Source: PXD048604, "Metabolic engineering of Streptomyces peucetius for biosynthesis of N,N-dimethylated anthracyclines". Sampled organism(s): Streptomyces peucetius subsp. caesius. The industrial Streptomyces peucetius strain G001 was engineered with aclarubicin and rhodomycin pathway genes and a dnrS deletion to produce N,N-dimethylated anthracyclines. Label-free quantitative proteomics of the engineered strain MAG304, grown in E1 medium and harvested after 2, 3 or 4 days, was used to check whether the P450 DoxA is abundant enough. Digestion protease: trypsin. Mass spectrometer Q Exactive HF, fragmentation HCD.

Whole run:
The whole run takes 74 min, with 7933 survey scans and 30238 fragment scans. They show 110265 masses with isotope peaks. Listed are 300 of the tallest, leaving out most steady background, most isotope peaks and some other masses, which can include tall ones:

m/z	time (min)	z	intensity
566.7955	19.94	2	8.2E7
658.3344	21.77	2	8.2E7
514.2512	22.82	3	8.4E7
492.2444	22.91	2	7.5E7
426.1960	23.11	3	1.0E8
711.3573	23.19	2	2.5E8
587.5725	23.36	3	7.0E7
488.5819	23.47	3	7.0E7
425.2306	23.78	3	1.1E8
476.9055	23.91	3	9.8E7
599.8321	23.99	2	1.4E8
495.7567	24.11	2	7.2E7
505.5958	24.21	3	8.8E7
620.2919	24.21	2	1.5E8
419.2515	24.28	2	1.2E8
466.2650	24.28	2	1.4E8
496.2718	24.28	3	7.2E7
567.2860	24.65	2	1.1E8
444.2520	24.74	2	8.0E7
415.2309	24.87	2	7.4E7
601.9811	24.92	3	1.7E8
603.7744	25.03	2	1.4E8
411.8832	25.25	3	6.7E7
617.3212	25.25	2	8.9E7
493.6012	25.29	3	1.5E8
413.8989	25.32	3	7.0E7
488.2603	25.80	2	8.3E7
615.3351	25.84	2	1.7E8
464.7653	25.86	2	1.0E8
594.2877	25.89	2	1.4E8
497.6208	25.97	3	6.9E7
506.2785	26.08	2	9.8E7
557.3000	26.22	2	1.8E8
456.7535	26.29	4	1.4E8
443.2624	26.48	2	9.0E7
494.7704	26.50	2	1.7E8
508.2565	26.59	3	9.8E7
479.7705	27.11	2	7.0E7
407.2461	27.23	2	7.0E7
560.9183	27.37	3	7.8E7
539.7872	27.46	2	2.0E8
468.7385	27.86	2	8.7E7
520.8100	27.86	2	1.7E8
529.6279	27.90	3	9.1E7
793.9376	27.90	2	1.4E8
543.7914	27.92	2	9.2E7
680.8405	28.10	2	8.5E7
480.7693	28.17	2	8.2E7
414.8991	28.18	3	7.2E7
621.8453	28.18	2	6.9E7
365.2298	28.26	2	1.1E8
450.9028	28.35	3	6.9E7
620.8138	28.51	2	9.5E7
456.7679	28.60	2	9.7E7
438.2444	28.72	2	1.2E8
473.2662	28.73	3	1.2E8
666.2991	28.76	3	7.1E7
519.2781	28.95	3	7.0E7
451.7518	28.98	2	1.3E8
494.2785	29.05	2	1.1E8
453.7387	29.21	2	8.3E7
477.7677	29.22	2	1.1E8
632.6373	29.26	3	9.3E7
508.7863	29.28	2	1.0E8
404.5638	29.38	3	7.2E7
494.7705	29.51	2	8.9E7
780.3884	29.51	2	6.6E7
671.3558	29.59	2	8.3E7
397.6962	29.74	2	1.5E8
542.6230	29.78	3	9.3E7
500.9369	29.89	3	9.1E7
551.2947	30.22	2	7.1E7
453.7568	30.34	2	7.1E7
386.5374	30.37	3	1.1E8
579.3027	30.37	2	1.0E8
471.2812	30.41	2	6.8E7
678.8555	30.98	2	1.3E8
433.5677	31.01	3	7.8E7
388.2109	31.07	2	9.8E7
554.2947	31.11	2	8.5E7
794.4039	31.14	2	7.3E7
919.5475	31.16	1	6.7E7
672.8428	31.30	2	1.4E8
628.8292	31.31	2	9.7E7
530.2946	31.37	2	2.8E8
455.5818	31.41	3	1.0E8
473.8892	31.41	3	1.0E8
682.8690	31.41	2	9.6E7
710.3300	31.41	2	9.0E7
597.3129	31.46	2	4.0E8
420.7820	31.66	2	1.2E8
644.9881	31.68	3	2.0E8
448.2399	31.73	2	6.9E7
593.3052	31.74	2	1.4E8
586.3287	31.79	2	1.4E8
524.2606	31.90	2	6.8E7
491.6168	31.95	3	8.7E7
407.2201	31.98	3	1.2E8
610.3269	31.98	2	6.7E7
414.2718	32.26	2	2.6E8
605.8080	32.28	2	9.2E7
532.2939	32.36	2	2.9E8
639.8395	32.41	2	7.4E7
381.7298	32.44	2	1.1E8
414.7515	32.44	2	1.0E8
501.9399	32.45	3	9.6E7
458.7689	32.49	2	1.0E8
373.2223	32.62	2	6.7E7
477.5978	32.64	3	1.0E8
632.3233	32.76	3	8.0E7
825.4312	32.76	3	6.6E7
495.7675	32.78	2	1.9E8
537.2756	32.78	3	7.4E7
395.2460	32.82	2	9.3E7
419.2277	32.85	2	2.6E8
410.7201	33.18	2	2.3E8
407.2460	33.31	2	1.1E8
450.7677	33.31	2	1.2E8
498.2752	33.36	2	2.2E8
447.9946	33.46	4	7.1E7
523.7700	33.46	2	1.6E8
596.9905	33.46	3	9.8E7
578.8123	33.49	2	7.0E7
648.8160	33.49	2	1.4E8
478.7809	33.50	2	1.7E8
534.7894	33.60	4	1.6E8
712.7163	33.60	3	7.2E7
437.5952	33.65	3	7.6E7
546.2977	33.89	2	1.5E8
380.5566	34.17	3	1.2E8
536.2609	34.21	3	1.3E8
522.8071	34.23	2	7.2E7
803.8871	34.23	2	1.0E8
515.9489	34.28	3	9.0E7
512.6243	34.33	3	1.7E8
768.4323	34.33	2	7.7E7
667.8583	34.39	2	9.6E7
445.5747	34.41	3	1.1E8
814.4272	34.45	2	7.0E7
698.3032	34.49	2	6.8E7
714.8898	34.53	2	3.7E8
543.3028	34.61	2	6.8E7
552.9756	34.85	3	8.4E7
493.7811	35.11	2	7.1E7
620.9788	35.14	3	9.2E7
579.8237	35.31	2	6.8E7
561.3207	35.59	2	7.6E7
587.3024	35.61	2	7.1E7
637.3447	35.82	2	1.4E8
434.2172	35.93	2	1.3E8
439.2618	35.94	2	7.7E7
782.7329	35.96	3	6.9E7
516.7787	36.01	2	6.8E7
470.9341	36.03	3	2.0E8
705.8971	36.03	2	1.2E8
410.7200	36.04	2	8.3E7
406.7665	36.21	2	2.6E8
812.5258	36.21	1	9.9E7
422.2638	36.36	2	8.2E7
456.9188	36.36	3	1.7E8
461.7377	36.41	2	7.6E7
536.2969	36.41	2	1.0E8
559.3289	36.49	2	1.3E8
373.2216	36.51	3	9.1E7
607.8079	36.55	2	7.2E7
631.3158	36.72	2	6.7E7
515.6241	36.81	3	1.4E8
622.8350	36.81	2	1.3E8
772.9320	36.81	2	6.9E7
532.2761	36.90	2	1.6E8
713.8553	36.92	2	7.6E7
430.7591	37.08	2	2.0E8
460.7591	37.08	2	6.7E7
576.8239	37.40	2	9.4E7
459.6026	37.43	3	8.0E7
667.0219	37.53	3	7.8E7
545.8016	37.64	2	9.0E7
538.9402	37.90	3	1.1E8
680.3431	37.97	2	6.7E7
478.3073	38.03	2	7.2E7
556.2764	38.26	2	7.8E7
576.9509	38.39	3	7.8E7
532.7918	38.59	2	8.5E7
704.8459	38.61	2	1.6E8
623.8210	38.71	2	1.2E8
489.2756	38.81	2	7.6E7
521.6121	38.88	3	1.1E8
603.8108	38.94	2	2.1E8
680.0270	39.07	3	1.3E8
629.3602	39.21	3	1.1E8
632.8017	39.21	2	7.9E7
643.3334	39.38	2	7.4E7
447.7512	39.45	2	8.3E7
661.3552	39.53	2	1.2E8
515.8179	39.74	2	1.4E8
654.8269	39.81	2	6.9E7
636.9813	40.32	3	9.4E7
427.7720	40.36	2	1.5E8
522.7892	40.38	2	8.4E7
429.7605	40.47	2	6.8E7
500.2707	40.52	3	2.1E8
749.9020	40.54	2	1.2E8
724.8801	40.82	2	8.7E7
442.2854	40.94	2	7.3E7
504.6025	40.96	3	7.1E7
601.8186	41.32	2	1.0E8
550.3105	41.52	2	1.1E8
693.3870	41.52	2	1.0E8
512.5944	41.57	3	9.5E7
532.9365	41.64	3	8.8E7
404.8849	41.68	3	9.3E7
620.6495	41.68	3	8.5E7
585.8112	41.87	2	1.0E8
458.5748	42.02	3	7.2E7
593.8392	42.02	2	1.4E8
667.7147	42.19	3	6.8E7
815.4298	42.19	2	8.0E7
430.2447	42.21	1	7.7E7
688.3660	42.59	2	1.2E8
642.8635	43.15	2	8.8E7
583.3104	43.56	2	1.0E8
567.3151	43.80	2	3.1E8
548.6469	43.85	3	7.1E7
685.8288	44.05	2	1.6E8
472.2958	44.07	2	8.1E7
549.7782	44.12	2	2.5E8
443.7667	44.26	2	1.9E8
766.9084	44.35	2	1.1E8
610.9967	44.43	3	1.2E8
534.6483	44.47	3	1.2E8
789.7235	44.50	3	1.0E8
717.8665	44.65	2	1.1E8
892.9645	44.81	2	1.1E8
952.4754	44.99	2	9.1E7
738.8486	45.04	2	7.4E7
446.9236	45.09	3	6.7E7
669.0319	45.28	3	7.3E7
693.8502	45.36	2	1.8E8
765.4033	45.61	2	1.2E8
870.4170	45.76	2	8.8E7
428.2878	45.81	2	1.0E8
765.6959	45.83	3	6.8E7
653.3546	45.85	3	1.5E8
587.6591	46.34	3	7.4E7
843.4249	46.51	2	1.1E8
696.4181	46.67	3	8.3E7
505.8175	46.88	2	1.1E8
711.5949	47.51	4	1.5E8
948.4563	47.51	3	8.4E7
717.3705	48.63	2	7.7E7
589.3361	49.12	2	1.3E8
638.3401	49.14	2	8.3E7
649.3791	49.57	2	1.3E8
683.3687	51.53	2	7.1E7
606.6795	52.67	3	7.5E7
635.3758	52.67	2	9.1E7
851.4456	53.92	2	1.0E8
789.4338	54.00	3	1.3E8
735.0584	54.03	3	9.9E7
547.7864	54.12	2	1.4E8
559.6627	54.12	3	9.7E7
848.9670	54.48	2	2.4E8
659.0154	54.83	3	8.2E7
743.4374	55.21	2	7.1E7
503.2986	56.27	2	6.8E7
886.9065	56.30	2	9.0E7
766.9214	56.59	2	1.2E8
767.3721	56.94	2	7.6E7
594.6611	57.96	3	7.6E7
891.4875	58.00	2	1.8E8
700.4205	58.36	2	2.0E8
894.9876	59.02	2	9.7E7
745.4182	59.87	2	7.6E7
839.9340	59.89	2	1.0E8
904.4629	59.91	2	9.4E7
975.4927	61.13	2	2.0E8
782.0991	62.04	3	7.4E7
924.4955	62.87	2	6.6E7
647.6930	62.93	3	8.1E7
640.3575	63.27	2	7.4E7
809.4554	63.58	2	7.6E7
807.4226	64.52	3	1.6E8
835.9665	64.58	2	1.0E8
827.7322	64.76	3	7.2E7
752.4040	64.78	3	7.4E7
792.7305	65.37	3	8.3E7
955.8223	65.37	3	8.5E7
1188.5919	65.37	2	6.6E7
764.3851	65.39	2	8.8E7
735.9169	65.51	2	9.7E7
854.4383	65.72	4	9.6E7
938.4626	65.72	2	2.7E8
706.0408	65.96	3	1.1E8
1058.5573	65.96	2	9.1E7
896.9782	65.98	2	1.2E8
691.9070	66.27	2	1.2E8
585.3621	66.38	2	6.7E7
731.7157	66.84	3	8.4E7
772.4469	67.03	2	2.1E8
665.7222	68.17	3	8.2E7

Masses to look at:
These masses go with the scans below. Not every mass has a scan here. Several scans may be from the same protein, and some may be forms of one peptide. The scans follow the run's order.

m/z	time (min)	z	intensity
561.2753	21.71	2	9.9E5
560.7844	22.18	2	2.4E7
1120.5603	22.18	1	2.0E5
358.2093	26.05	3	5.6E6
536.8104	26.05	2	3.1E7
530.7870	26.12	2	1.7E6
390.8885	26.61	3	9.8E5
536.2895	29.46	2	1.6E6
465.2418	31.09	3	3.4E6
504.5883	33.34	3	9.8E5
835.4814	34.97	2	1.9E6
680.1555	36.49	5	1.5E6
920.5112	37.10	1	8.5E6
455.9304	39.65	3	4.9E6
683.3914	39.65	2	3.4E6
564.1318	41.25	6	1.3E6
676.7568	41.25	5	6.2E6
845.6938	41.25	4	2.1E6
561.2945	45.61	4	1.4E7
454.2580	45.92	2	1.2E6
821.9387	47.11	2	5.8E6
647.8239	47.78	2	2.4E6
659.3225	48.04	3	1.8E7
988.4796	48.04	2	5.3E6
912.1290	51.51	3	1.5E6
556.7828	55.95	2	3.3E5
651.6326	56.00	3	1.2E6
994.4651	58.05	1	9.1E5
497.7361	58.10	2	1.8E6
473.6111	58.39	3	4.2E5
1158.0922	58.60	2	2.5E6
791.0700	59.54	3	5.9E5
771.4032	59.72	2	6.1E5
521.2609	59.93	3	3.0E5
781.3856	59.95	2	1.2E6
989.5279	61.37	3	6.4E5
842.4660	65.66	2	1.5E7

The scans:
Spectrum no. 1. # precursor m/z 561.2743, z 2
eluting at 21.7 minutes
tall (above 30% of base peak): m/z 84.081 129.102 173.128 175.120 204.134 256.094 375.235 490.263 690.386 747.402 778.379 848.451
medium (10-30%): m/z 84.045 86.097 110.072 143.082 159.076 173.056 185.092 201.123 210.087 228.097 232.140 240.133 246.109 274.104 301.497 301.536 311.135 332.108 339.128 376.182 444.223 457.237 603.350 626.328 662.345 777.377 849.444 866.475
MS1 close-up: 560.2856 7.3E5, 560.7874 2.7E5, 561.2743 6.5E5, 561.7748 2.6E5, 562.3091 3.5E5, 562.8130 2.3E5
Fragment ions:
175.120,y1
375.235,y3
490.263,y4
603.350,y5
690.386,y6
747.402,y7
848.451,y8
173.056,b2
274.104,b3
256.094,b3-H2O
246.109,a3
159.076,int GT
173.128,int SI-CO
201.123,int SI
86.097,L/I immonium
Candidates: {"DGTTGSIN(+0.98)TVR": 0.99}

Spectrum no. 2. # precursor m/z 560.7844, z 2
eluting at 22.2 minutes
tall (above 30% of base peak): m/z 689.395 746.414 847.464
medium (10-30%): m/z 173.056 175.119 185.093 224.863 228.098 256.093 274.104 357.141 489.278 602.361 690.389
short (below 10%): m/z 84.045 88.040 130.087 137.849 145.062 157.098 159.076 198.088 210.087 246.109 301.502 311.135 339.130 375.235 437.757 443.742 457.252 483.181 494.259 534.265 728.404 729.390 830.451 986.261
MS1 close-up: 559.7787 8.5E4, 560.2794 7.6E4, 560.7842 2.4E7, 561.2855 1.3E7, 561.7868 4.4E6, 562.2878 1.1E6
Compared with scan 1, this peptide measures about 0.98 Da lighter. The peaks in common include scan 1's b2, b3, y1 and y3. Moved by the same mass: that scan's y4 to 489.278, y5 to 602.361, y6 to 689.395, y7 to 746.414, y8 to 847.464.
Fragment ions:
175.119,y1
375.235,y3
489.278,y4
602.361,y5
689.395,y6
746.414,y7
847.464,y8
173.056,b2
274.104,b3
728.404,y7-H2O
729.390,y7-NH3
256.093,b3-H2O
357.141,b4-H2O
88.040,a1
145.062,a2
246.109,a3
159.076,int GT
Candidates: {"DGTTGSINTVR": 0.99}

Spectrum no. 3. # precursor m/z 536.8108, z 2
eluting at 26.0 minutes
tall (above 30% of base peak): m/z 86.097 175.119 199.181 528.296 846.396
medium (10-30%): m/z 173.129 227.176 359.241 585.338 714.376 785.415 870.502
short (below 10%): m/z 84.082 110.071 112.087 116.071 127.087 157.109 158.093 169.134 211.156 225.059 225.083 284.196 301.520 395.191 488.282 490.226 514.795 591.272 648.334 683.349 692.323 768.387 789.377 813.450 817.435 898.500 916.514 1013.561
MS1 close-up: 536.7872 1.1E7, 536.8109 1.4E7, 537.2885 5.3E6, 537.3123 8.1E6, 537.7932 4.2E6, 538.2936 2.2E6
Fragment ions:
175.119,y1
359.241,y3
488.282,y4
817.435,y7
916.514,y8
585.338,b5
714.376,b6
785.415,b7
898.500,b8
157.109,y1-H2O
158.093,y1-NH3
768.387,b7-NH3
870.502,a8
528.296,p-NH3(2+)
86.097,L/I immonium
112.087,R-NH3 immonium
Candidates: {"RVTVEEAIR": 0.99}
Likely also present: IIGPTTAEDR (2+), giving b2 227.176, b3 284.196, y4 490.226, y5 591.272, y6 692.323, y7 789.377, y8 846.396

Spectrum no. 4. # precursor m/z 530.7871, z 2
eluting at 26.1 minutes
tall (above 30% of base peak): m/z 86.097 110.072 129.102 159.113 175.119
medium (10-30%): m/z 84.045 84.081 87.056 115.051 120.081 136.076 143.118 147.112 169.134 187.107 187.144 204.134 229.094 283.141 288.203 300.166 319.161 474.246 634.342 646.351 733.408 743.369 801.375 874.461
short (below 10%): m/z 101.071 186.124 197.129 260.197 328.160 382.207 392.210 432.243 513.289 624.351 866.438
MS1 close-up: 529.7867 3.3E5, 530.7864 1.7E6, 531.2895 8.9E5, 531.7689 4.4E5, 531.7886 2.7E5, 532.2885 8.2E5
Fragment ions: no ion series assigned
Candidates: not identified

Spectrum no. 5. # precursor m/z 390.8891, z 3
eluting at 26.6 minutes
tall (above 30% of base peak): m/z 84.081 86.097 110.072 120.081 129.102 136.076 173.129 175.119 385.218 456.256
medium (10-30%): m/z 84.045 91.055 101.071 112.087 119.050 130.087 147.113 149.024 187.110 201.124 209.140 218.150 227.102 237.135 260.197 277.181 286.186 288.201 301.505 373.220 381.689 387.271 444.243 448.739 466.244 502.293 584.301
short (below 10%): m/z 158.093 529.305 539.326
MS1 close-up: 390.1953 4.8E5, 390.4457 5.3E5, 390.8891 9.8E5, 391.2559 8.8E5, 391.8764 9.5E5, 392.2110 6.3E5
Fragment ions:
147.113,y1
218.150,y2
444.243,y4
385.218,b3
456.256,b4
129.102,y1-H2O
130.087,y1-NH3
201.124,y2-NH3
584.301,y6-H2O
84.045,E-H2O immonium
84.081,K-NH3 immonium
86.097,L/I immonium
112.087,R-NH3 immonium
Candidates: {"RLDALGTPEAK": 0.45, "RIDALGTPEAK": 0.45}

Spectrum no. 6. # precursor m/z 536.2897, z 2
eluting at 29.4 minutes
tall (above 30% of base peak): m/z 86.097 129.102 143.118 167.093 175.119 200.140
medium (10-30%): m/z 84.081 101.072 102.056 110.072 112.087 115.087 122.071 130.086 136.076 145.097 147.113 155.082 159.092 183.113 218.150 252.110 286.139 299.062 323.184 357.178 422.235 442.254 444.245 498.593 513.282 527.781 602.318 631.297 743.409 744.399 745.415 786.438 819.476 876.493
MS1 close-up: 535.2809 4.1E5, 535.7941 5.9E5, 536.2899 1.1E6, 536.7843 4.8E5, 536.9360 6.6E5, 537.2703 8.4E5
Fragment ions:
147.113,y1
218.150,y2
444.245,y4
602.318,y6
786.438,y8
286.139,b2
357.178,b3
129.102,y1-H2O
130.086,y1-NH3
200.140,y2-H2O
143.118,a1
527.781,p-NH3(2+)
84.081,K-NH3 immonium
86.097,L/I immonium
102.056,E immonium
Candidates: {"(+57.02)-LDALGTPEAK": 0.60, "(+57.02)-IDALGTPEAK": 0.10}

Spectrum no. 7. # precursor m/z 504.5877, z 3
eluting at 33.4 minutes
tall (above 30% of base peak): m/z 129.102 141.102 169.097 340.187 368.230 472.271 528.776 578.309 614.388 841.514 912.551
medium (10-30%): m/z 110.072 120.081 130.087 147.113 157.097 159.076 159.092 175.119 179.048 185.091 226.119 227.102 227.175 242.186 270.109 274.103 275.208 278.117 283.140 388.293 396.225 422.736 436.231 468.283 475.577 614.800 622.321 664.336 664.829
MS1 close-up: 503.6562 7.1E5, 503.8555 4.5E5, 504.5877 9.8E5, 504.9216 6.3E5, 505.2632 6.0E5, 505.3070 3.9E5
Fragment ions:
472.271,y8(2+)
578.309,y10(2+)
664.336,y12(2+)
475.577,y13(3+)
185.091,b2
157.097,a2
Candidates: {"SPGDPDGDRELVRV": 0.60}

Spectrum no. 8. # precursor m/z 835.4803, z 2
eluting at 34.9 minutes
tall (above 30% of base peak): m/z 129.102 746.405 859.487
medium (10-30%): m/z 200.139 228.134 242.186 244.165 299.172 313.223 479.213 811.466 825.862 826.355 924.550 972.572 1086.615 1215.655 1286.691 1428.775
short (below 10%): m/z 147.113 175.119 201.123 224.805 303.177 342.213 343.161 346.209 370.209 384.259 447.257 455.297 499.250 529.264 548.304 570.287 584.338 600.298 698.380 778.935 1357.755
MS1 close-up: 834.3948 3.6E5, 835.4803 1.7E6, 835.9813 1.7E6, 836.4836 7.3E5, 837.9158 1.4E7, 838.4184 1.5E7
Fragment ions: no ion series assigned
Candidates: unidentified

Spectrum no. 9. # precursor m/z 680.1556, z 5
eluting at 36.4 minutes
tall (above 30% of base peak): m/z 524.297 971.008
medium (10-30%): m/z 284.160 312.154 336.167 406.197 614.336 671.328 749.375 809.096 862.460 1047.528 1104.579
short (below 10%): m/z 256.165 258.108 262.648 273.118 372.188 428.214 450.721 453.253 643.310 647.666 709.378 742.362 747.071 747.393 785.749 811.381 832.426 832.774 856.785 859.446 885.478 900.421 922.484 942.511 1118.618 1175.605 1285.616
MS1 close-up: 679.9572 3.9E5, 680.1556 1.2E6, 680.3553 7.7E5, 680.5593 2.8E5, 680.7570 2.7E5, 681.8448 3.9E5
Fragment ions:
614.336,y12(2+)
922.484,y18(2+)
971.008,y19(2+)
647.666,y19(3+)
709.378,y21(3+)
747.071,y22(3+)
809.096,y24(3+)
832.774,y25(3+)
885.478,y27(3+)
453.253,b5
524.297,b6
262.648,b6(2+)
671.328,b7
336.167,b7(2+)
742.362,b8
900.421,b10
450.721,b10(2+)
811.381,b9-H2O
406.197,b9-H2O(2+)
258.108,int AAD
Candidates: {"RAPAGAM(+15.99)ASAAADLGKPGPEAYVPGHGRPSLPGPR as its M+1 isotope": 0.90}

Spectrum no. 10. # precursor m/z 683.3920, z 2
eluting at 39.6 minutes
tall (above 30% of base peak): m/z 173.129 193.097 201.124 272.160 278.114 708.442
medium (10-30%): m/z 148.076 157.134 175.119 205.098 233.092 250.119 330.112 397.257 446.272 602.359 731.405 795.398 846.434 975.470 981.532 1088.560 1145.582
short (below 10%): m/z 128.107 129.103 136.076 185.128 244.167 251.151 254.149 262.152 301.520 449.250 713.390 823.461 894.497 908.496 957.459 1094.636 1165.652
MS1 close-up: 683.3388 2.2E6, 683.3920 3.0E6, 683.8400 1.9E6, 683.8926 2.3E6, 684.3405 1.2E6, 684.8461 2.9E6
Fragment ions:
397.257,y3
708.442,y6
823.461,y7
894.497,y8
981.532,y9
1094.636,y10
1165.652,y11
201.124,b2
272.160,b3
129.103,y1-H2O
254.149,b3-H2O
1088.560,b11-H2O
173.129,a2
244.167,a3
449.250,int PTLH
Candidates: {"TVALSADPTLHLK": 0.99}

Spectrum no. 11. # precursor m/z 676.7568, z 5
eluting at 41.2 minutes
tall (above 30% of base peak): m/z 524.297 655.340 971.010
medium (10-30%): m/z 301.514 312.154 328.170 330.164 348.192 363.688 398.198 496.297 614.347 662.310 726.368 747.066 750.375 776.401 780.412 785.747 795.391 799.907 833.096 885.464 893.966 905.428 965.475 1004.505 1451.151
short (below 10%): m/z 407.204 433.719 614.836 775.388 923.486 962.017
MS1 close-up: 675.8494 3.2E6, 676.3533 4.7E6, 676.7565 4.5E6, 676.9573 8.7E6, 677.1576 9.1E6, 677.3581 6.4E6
Fragment ions:
614.347,y12(2+)
893.966,y17(2+)
971.010,y19(2+)
747.066,y22(3+)
885.464,y27(3+)
524.297,b6
655.340,b7
328.170,b7(2+)
726.368,b8
363.688,b8(2+)
407.204,b9(2+)
962.017,y19-H2O(2+)
795.391,b9-H2O
398.198,b9-H2O(2+)
433.719,b10-H2O(2+)
496.297,a6
Candidates: {"RAPAGAMASAAADLGKPGPEAYVPGHGRPSLPGPR": 0.60}

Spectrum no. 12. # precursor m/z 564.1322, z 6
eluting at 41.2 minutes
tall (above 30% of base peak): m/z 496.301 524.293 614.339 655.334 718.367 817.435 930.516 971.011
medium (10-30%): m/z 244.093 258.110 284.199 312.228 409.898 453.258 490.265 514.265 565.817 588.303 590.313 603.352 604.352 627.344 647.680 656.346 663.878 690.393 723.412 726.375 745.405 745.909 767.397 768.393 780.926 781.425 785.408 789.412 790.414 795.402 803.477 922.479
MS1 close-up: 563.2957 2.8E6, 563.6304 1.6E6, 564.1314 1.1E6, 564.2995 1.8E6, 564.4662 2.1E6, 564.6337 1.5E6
Fragment ions:
723.412,y7
565.817,y11(2+)
614.339,y12(2+)
409.898,y12(3+)
663.878,y13(2+)
745.405,y14(2+)
780.926,y15(2+)
922.479,y18(2+)
971.011,y19(2+)
647.680,y19(3+)
785.408,y23(3+)
453.258,b5
524.293,b6
655.334,b7
726.375,b8
718.367,b23(3+)
795.402,b9-H2O
496.301,a6
627.344,a7
258.110,int AAD
745.909,y14(2+) 13C
781.425,y15(2+) 13C
Candidates: {"RAPAGAMASAAADLGKPGPEAYVPGHGRPSLPGPR": 0.90}

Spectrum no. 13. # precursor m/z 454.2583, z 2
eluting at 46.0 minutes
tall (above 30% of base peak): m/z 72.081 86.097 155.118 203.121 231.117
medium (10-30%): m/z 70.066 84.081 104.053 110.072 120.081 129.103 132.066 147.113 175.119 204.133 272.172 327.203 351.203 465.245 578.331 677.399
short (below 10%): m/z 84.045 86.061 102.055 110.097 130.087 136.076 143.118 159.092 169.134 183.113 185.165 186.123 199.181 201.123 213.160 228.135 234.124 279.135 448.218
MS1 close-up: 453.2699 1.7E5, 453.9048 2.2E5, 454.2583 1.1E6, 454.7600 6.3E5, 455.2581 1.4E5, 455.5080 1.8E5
Fragment ions:
147.113,y1
204.133,y2
351.203,y3
465.245,y4
578.331,y5
677.399,y6
231.117,b2
129.103,y1-H2O
130.087,y1-NH3
186.123,y2-H2O
448.218,y4-NH3
203.121,a2
185.165,int VL-CO
213.160,int VL
228.135,int LN
327.203,int VLN
72.081,V immonium
84.081,K-NH3 immonium
86.097,L/I immonium
104.053,M immonium
120.081,F immonium
Candidates: {"VMVLNFGK": 0.99}

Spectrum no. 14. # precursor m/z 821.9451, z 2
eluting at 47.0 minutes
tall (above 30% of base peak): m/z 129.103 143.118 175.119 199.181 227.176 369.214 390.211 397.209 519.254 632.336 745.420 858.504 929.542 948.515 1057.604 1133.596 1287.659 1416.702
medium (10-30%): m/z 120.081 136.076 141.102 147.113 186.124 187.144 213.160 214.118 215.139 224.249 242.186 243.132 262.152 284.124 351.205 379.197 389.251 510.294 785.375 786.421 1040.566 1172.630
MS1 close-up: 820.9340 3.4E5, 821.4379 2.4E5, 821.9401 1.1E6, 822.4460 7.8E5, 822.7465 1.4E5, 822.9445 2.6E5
Fragment ions:
175.119,y1
262.152,y2
390.211,y3
519.254,y4
632.336,y5
745.420,y6
858.504,y7
929.542,y8
1057.604,y9
1172.630,y10
1287.659,y11
1416.702,y12
227.176,b2
785.375,b7
199.181,a2
Candidates: {"ILEDDQALLLEQSR": 0.90}

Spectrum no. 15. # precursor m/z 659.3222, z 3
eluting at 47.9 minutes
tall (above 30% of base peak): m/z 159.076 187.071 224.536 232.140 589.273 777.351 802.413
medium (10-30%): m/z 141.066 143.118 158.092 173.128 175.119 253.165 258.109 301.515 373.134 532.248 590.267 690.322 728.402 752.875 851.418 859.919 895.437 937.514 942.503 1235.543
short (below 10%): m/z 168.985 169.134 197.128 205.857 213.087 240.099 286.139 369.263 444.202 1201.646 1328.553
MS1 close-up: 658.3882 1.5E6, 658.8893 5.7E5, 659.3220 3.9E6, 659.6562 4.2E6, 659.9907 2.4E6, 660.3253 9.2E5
Fragment ions:
175.119,y1
232.140,y2
532.248,y5
589.273,y6
690.322,y7
777.351,y8
1235.543,y12
752.875,y14(2+)
802.413,y15(2+)
859.919,y16(2+)
895.437,y17(2+)
187.071,b2
258.109,b3
373.134,b4
937.514,b9
158.092,y1-NH3
851.418,y16-NH3(2+)
240.099,b3-H2O
159.076,a2
169.134,int PV-CO
197.128,int PV
286.139,int ADV
369.263,int VLR
Candidates: {"DAADVLRPVFDSTGGQDGR": 0.99}

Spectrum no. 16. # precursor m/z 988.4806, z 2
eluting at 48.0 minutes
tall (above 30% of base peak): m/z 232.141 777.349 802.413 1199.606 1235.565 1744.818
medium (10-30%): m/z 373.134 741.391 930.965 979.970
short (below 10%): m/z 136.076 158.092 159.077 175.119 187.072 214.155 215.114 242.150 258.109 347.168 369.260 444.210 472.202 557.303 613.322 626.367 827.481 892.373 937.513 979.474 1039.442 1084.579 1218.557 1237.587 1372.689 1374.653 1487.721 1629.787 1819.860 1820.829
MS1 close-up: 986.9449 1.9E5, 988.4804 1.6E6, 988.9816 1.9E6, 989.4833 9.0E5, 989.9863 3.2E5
Same neutral mass as scan 15, at another charge and at about the same time. Shared peaks include scan 15's b3, b4, b9, y1, y2, y8, y12 and y15(2+).
Fragment ions:
175.119,y1
232.141,y2
347.168,y3
777.349,y8
892.373,y9
1039.442,y10
1235.565,y12
802.413,y15(2+)
930.965,y18(2+)
187.072,b2
258.109,b3
373.134,b4
472.202,b5
741.391,b7
937.513,b9
1084.579,b10
1199.606,b11
1629.787,b16
1744.818,b17
158.092,y1-NH3
215.114,y2-NH3
1374.653,y13-NH3
1487.721,y14-NH3
159.077,a2
444.210,a5
979.474,p-H2O(2+)
979.970,p-NH3(2+)
369.260,int VLR
Candidates: {"DAADVLRPVFDSTGGQDGR": 0.99}

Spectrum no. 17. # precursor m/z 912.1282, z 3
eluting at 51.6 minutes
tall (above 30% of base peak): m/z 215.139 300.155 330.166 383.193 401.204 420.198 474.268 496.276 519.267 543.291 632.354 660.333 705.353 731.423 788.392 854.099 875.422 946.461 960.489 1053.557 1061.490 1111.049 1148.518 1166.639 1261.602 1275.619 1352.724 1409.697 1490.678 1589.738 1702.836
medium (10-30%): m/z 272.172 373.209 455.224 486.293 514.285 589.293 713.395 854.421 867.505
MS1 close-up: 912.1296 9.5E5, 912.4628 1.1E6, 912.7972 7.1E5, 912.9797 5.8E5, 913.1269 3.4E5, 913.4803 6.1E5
Fragment ions:
474.268,y4
589.293,y5
660.333,y6
788.392,y8
875.422,y9
946.461,y10
1061.490,y11
1148.518,y12
1261.602,y13
1490.678,y16
1589.738,y17
1702.836,y18
1111.049,y24(2+)
215.139,b2
330.166,b3
401.204,b4
514.285,b5
383.193,b4-H2O
496.276,b5-H2O
373.209,a4
486.293,a5
300.155,int LDA
420.198,int PGAGH
519.267,int PGAGHV
Candidates: {"TLDALPGAGHVLVGGDLSDASGAADVAER": 0.99}

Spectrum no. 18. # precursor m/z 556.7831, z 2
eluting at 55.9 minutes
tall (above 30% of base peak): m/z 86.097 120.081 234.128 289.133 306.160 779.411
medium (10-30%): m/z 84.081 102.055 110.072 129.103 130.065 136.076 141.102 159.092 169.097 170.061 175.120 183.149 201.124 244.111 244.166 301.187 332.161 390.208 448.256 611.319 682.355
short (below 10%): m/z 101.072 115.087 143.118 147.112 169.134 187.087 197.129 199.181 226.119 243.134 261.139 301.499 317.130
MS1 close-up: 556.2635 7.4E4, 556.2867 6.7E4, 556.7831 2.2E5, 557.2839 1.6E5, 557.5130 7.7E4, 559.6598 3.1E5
Fragment ions:
147.112,y1
244.166,y2
301.187,y3
448.256,y4
611.319,y5
306.160,y5(2+)
682.355,y6
779.411,y7
390.208,y7(2+)
129.103,y1-H2O
332.161,int PAY
84.081,K-NH3 immonium
120.081,F immonium
136.076,Y immonium
159.092,W immonium
Candidates: {"WFPAYFGPK": 0.99}

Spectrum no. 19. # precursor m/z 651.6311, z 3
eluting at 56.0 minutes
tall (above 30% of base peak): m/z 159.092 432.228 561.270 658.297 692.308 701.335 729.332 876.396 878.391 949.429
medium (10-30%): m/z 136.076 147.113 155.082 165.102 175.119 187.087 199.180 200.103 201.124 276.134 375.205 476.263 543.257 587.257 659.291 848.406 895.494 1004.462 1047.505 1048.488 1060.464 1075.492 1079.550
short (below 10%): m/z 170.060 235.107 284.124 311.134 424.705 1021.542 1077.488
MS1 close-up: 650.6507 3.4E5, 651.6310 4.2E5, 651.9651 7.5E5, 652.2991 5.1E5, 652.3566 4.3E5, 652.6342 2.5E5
Fragment ions:
147.113,y1
375.205,y3
432.228,y4
561.270,y5
692.308,y6
878.391,y7
949.429,y8
1077.488,y9
587.257,b4
658.297,b5
729.332,b6
876.396,b7
1004.462,b8
1075.492,b9
543.257,y5-H2O
1060.464,y9-NH3
701.335,a6
848.406,a7
1047.505,a9
155.082,int GP
200.103,int QA
276.134,int FQ
284.124,int EGP
159.092,W immonium
Candidates: {"WRDEAAFQAWMEGPMK": 0.99}

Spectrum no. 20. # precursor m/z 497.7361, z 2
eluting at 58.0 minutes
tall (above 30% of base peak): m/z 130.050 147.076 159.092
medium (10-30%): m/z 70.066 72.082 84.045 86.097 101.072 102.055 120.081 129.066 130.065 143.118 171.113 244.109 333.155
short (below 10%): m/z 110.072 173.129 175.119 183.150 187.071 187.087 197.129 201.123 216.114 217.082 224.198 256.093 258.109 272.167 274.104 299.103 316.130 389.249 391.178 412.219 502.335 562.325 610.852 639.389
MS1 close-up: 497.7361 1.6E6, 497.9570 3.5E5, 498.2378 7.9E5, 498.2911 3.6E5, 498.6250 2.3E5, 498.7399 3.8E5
Fragment ions:
147.076,y1
333.155,y2
129.066,b2
258.109,b3
130.050,y1-NH3
316.130,y2-NH3
101.072,a2
173.129,int SL-CO
187.071,int GE
201.123,int SL
216.114,int GW-CO
217.082,int ES
244.109,int GW
256.093,int GES-H2O
274.104,int GES
391.178,int FGW
84.045,E-H2O immonium
86.097,L/I immonium
102.055,E immonium
120.081,F immonium
159.092,W immonium
Candidates: {"AGESLFGWQ": 0.95}

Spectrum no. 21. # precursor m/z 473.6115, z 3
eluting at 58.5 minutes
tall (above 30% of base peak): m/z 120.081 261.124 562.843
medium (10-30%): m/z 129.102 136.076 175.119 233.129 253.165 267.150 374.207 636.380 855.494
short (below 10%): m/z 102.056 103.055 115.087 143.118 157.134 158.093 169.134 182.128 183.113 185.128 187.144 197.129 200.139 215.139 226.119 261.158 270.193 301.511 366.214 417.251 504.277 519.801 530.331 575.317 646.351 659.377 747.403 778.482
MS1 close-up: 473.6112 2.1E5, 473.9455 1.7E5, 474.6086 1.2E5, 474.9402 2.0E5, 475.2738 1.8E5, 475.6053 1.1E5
Fragment ions:
175.119,y1
417.251,y3
530.331,y4
659.377,y5
855.494,y7
562.843,y9(2+)
636.380,y10(2+)
158.093,y1-NH3
267.150,a2
169.134,int PV-CO
197.129,int PV
261.158,int FL
270.193,int LR
102.056,E immonium
120.081,F immonium
Candidates: {"FFLRPVELLER": 0.99}
Likely also present: LATILYTAAESLR (3+), giving b2 185.128, y4 504.277, y5 575.317, y6 646.351, y7 747.403

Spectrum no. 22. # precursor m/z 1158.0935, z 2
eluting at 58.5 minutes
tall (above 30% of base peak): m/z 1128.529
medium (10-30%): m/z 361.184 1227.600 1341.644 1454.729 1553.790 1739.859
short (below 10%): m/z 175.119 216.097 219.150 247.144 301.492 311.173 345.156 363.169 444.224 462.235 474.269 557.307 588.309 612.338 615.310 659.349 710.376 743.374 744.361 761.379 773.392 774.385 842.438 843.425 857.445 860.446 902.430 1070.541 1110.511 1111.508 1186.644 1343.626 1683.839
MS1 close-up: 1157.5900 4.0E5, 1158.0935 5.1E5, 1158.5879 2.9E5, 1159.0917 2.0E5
Fragment ions:
175.119,y1
474.269,y4
588.309,y5
659.349,y6
773.392,y7
902.430,y8
1128.529,y10
1227.600,y11
1341.644,y12
1454.729,y13
1553.790,y14
1739.859,y16
247.144,b2
361.184,b3
462.235,b4
761.379,b7
860.446,b8
1186.644,b11
1110.511,y10-H2O
1111.508,y10-NH3
444.224,b4-H2O
557.307,b5-H2O
615.310,b6-NH3
743.374,b7-H2O
744.361,b7-NH3
842.438,b8-H2O
843.425,b8-NH3
1070.541,b10-NH3
219.150,a2
216.097,int NT
311.173,int NVP
345.156,int FNT-H2O
363.169,int FNT
Candidates: {"VFNTLGEVLNVPEENANIGER as its M+1 isotope": 0.99}

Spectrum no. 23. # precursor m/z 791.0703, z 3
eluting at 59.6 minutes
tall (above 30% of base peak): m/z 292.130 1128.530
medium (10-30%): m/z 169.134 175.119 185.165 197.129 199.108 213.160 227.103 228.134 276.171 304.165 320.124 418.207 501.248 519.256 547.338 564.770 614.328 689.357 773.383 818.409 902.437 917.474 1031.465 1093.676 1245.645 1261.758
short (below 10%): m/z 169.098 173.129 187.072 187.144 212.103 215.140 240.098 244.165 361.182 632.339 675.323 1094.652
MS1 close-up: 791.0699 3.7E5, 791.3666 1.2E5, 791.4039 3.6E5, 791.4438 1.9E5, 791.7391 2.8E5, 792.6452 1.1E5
Fragment ions:
175.119,y1
361.182,y3
773.383,y7
902.437,y8
1031.465,y9
1128.530,y10
564.770,y10(2+)
304.165,b2
418.207,b3
519.256,b4
632.339,b5
689.357,b6
818.409,b7
917.474,b8
501.248,b4-H2O
614.328,b5-H2O
276.171,a2
169.134,int VP-CO
185.165,int VL-CO
187.072,int GE
187.144,int TL-CO
197.129,int VP
199.108,int PE-CO
213.160,int VL
215.140,int TL
227.103,int PE
228.134,int LN
Candidates: {"(+57.02)-VFNTLGEVLNVPEENANIGER": 0.75}

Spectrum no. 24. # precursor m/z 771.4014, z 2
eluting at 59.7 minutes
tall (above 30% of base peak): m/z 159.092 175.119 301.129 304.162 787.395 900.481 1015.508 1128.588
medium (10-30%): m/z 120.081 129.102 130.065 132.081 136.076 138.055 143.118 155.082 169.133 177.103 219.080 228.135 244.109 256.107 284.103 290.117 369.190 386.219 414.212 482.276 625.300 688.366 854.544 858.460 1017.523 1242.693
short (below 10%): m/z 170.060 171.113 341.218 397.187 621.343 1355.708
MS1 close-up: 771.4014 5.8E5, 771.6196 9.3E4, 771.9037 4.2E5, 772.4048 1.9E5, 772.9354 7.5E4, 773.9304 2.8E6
Fragment ions:
175.119,y1
304.162,y2
787.395,y7
900.481,y8
1015.508,y9
1128.588,y10
621.343,y11(2+)
1355.708,y13
244.109,b2
301.129,b3
414.212,b4
386.219,a4
143.118,int GL-CO
171.113,int GL
228.135,int GGL
341.218,int GGLI
159.092,W immonium
Candidates: {"WGGLIDLPTAVDER": 0.99}

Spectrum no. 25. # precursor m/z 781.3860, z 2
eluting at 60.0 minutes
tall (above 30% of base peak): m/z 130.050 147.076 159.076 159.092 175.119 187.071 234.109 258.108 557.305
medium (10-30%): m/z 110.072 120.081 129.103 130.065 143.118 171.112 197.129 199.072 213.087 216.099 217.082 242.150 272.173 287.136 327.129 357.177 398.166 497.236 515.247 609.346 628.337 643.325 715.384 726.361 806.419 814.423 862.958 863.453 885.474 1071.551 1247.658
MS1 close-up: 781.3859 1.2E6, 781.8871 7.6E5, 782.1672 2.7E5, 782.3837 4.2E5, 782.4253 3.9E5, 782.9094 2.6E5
Fragment ions:
147.076,y1
234.109,y2
187.071,b2
258.108,b3
357.177,b4
515.247,b6
628.337,b7
885.474,b9
1071.551,b10
130.050,y1-NH3
216.099,y2-H2O
217.082,y2-NH3
287.136,y3-H2O
497.236,b6-H2O
159.076,a2
143.118,int AV-CO
171.112,int AV
242.150,int AAV
557.305,int LKEW
159.092,W immonium
Candidates: {"DAAVSALKEWWASQ": 0.99}

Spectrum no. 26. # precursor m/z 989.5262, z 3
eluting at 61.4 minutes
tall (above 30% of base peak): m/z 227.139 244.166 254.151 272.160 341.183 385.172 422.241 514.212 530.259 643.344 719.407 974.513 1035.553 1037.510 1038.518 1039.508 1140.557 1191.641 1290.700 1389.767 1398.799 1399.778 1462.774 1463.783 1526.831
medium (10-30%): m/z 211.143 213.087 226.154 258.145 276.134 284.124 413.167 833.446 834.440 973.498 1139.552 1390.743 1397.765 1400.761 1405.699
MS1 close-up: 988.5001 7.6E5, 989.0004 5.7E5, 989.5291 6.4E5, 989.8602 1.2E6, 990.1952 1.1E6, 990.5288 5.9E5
Fragment ions:
422.241,y3
719.407,y6
833.446,y7
1035.553,y9
1191.641,y11
1290.700,y12
1389.767,y13
1526.831,y14
272.160,b2
530.259,b5
643.344,b6
258.145,y2-NH3
254.151,b2-H2O
341.183,b3-H2O
244.166,a2
276.134,int FQ
Candidates: {"(+57.02)-ITSGNLAELIDQQHVVGVTTNPSIFQK": 0.40}

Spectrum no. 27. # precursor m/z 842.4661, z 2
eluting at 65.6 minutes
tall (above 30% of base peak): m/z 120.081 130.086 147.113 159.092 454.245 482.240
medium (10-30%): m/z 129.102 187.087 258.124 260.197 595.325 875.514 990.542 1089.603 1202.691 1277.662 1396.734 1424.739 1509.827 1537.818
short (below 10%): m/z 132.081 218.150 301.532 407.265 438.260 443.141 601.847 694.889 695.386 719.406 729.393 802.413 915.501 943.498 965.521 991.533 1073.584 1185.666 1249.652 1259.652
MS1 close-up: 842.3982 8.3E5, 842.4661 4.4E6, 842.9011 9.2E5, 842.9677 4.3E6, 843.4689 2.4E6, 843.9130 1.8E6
Fragment ions:
147.113,y1
260.197,y2
407.265,y3
719.406,y6
875.514,y7
438.260,y7(2+)
990.542,y8
1089.603,y9
1202.691,y10
601.847,y10(2+)
694.889,y11(2+)
482.240,b4
595.325,b5
965.521,b8
1277.662,b11
1424.739,b12
1537.818,b13
129.102,y1-H2O
130.086,y1-NH3
1185.666,y10-NH3
1259.652,b11-H2O
454.245,a4
1396.734,a12
1509.827,a13
258.124,int AW
120.081,F immonium
159.092,W immonium
695.386,y11(2+) 13C
Candidates: {"(-17.03)-QLAWLVDRPNTFIK": 0.99}

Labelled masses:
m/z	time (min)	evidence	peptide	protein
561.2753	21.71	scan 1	DGTTGSIN(+0.98)TVR	-
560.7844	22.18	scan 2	DGTTGSINTVR	-
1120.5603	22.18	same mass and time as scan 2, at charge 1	DGTTGSINTVR	-
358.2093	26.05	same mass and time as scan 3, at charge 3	RVTVEEAIR	tal
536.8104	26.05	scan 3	RVTVEEAIR	tal
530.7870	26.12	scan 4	no label	-
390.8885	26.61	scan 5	RLDALGTPEAK (I or L uncertain)	tal
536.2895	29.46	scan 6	(+57.02)-LDALGTPEAK (uncertain)	tal, if the peptide is right
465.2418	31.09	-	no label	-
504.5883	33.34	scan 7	SPGDPDGDRELVRV (uncertain)	-
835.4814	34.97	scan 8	no label	-
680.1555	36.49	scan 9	RAPAGAM(+15.99)ASAAADLGKPGPEAYVPGHGRPSLPGPR as its M+1 isotope	-
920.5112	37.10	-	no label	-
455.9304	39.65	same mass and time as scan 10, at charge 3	TVALSADPTLHLK	-
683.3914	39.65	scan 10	TVALSADPTLHLK	-
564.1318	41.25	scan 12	RAPAGAMASAAADLGKPGPEAYVPGHGRPSLPGPR	-
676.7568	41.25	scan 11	RAPAGAMASAAADLGKPGPEAYVPGHGRPSLPGPR (uncertain)	-
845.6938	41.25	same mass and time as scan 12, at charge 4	RAPAGAMASAAADLGKPGPEAYVPGHGRPSLPGPR	-
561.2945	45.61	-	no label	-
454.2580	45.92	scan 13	VMVLNFGK	-
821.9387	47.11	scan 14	ILEDDQALLLEQSR	-
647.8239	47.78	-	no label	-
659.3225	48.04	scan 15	DAADVLRPVFDSTGGQDGR	tal
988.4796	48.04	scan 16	DAADVLRPVFDSTGGQDGR	tal
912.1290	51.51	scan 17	TLDALPGAGHVLVGGDLSDASGAADVAER	-
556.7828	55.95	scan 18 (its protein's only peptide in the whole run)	WFPAYFGPK	Integral membrane protein (A0ABY6I185) (rests on one peptide)
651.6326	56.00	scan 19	WRDEAAFQAWMEGPMK	-
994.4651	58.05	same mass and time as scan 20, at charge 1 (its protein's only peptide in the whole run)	AGESLFGWQ	PTS glucose transporter subunit IIA (A0ABY6I1Y9) (rests on one peptide)
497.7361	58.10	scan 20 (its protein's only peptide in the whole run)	AGESLFGWQ	PTS glucose transporter subunit IIA (A0ABY6I1Y9) (rests on one peptide)
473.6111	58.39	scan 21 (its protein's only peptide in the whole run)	FFLRPVELLER	fdr903 (rests on one peptide)
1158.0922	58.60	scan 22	VFNTLGEVLNVPEENANIGER as its M+1 isotope	-
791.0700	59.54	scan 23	(+57.02)-VFNTLGEVLNVPEENANIGER (uncertain)	-
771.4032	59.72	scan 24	WGGLIDLPTAVDER	-
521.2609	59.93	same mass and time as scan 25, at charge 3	DAAVSALKEWWASQ	-
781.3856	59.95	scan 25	DAAVSALKEWWASQ	-
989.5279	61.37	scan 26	(+57.02)-ITSGNLAELIDQQHVVGVTTNPSIFQK (only a guess)	tal, if the peptide is right
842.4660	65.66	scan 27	(-17.03)-QLAWLVDRPNTFIK	tal

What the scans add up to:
- Scans 3, 5, 15, 16 and 27: 4 peptides of Transaldolase (tal, A0ABY6I3E7). These scans cover residues 70-78, 87-105, 127-140 and 214-224 of its 372 residues. Scans 6 and 26 may belong here too.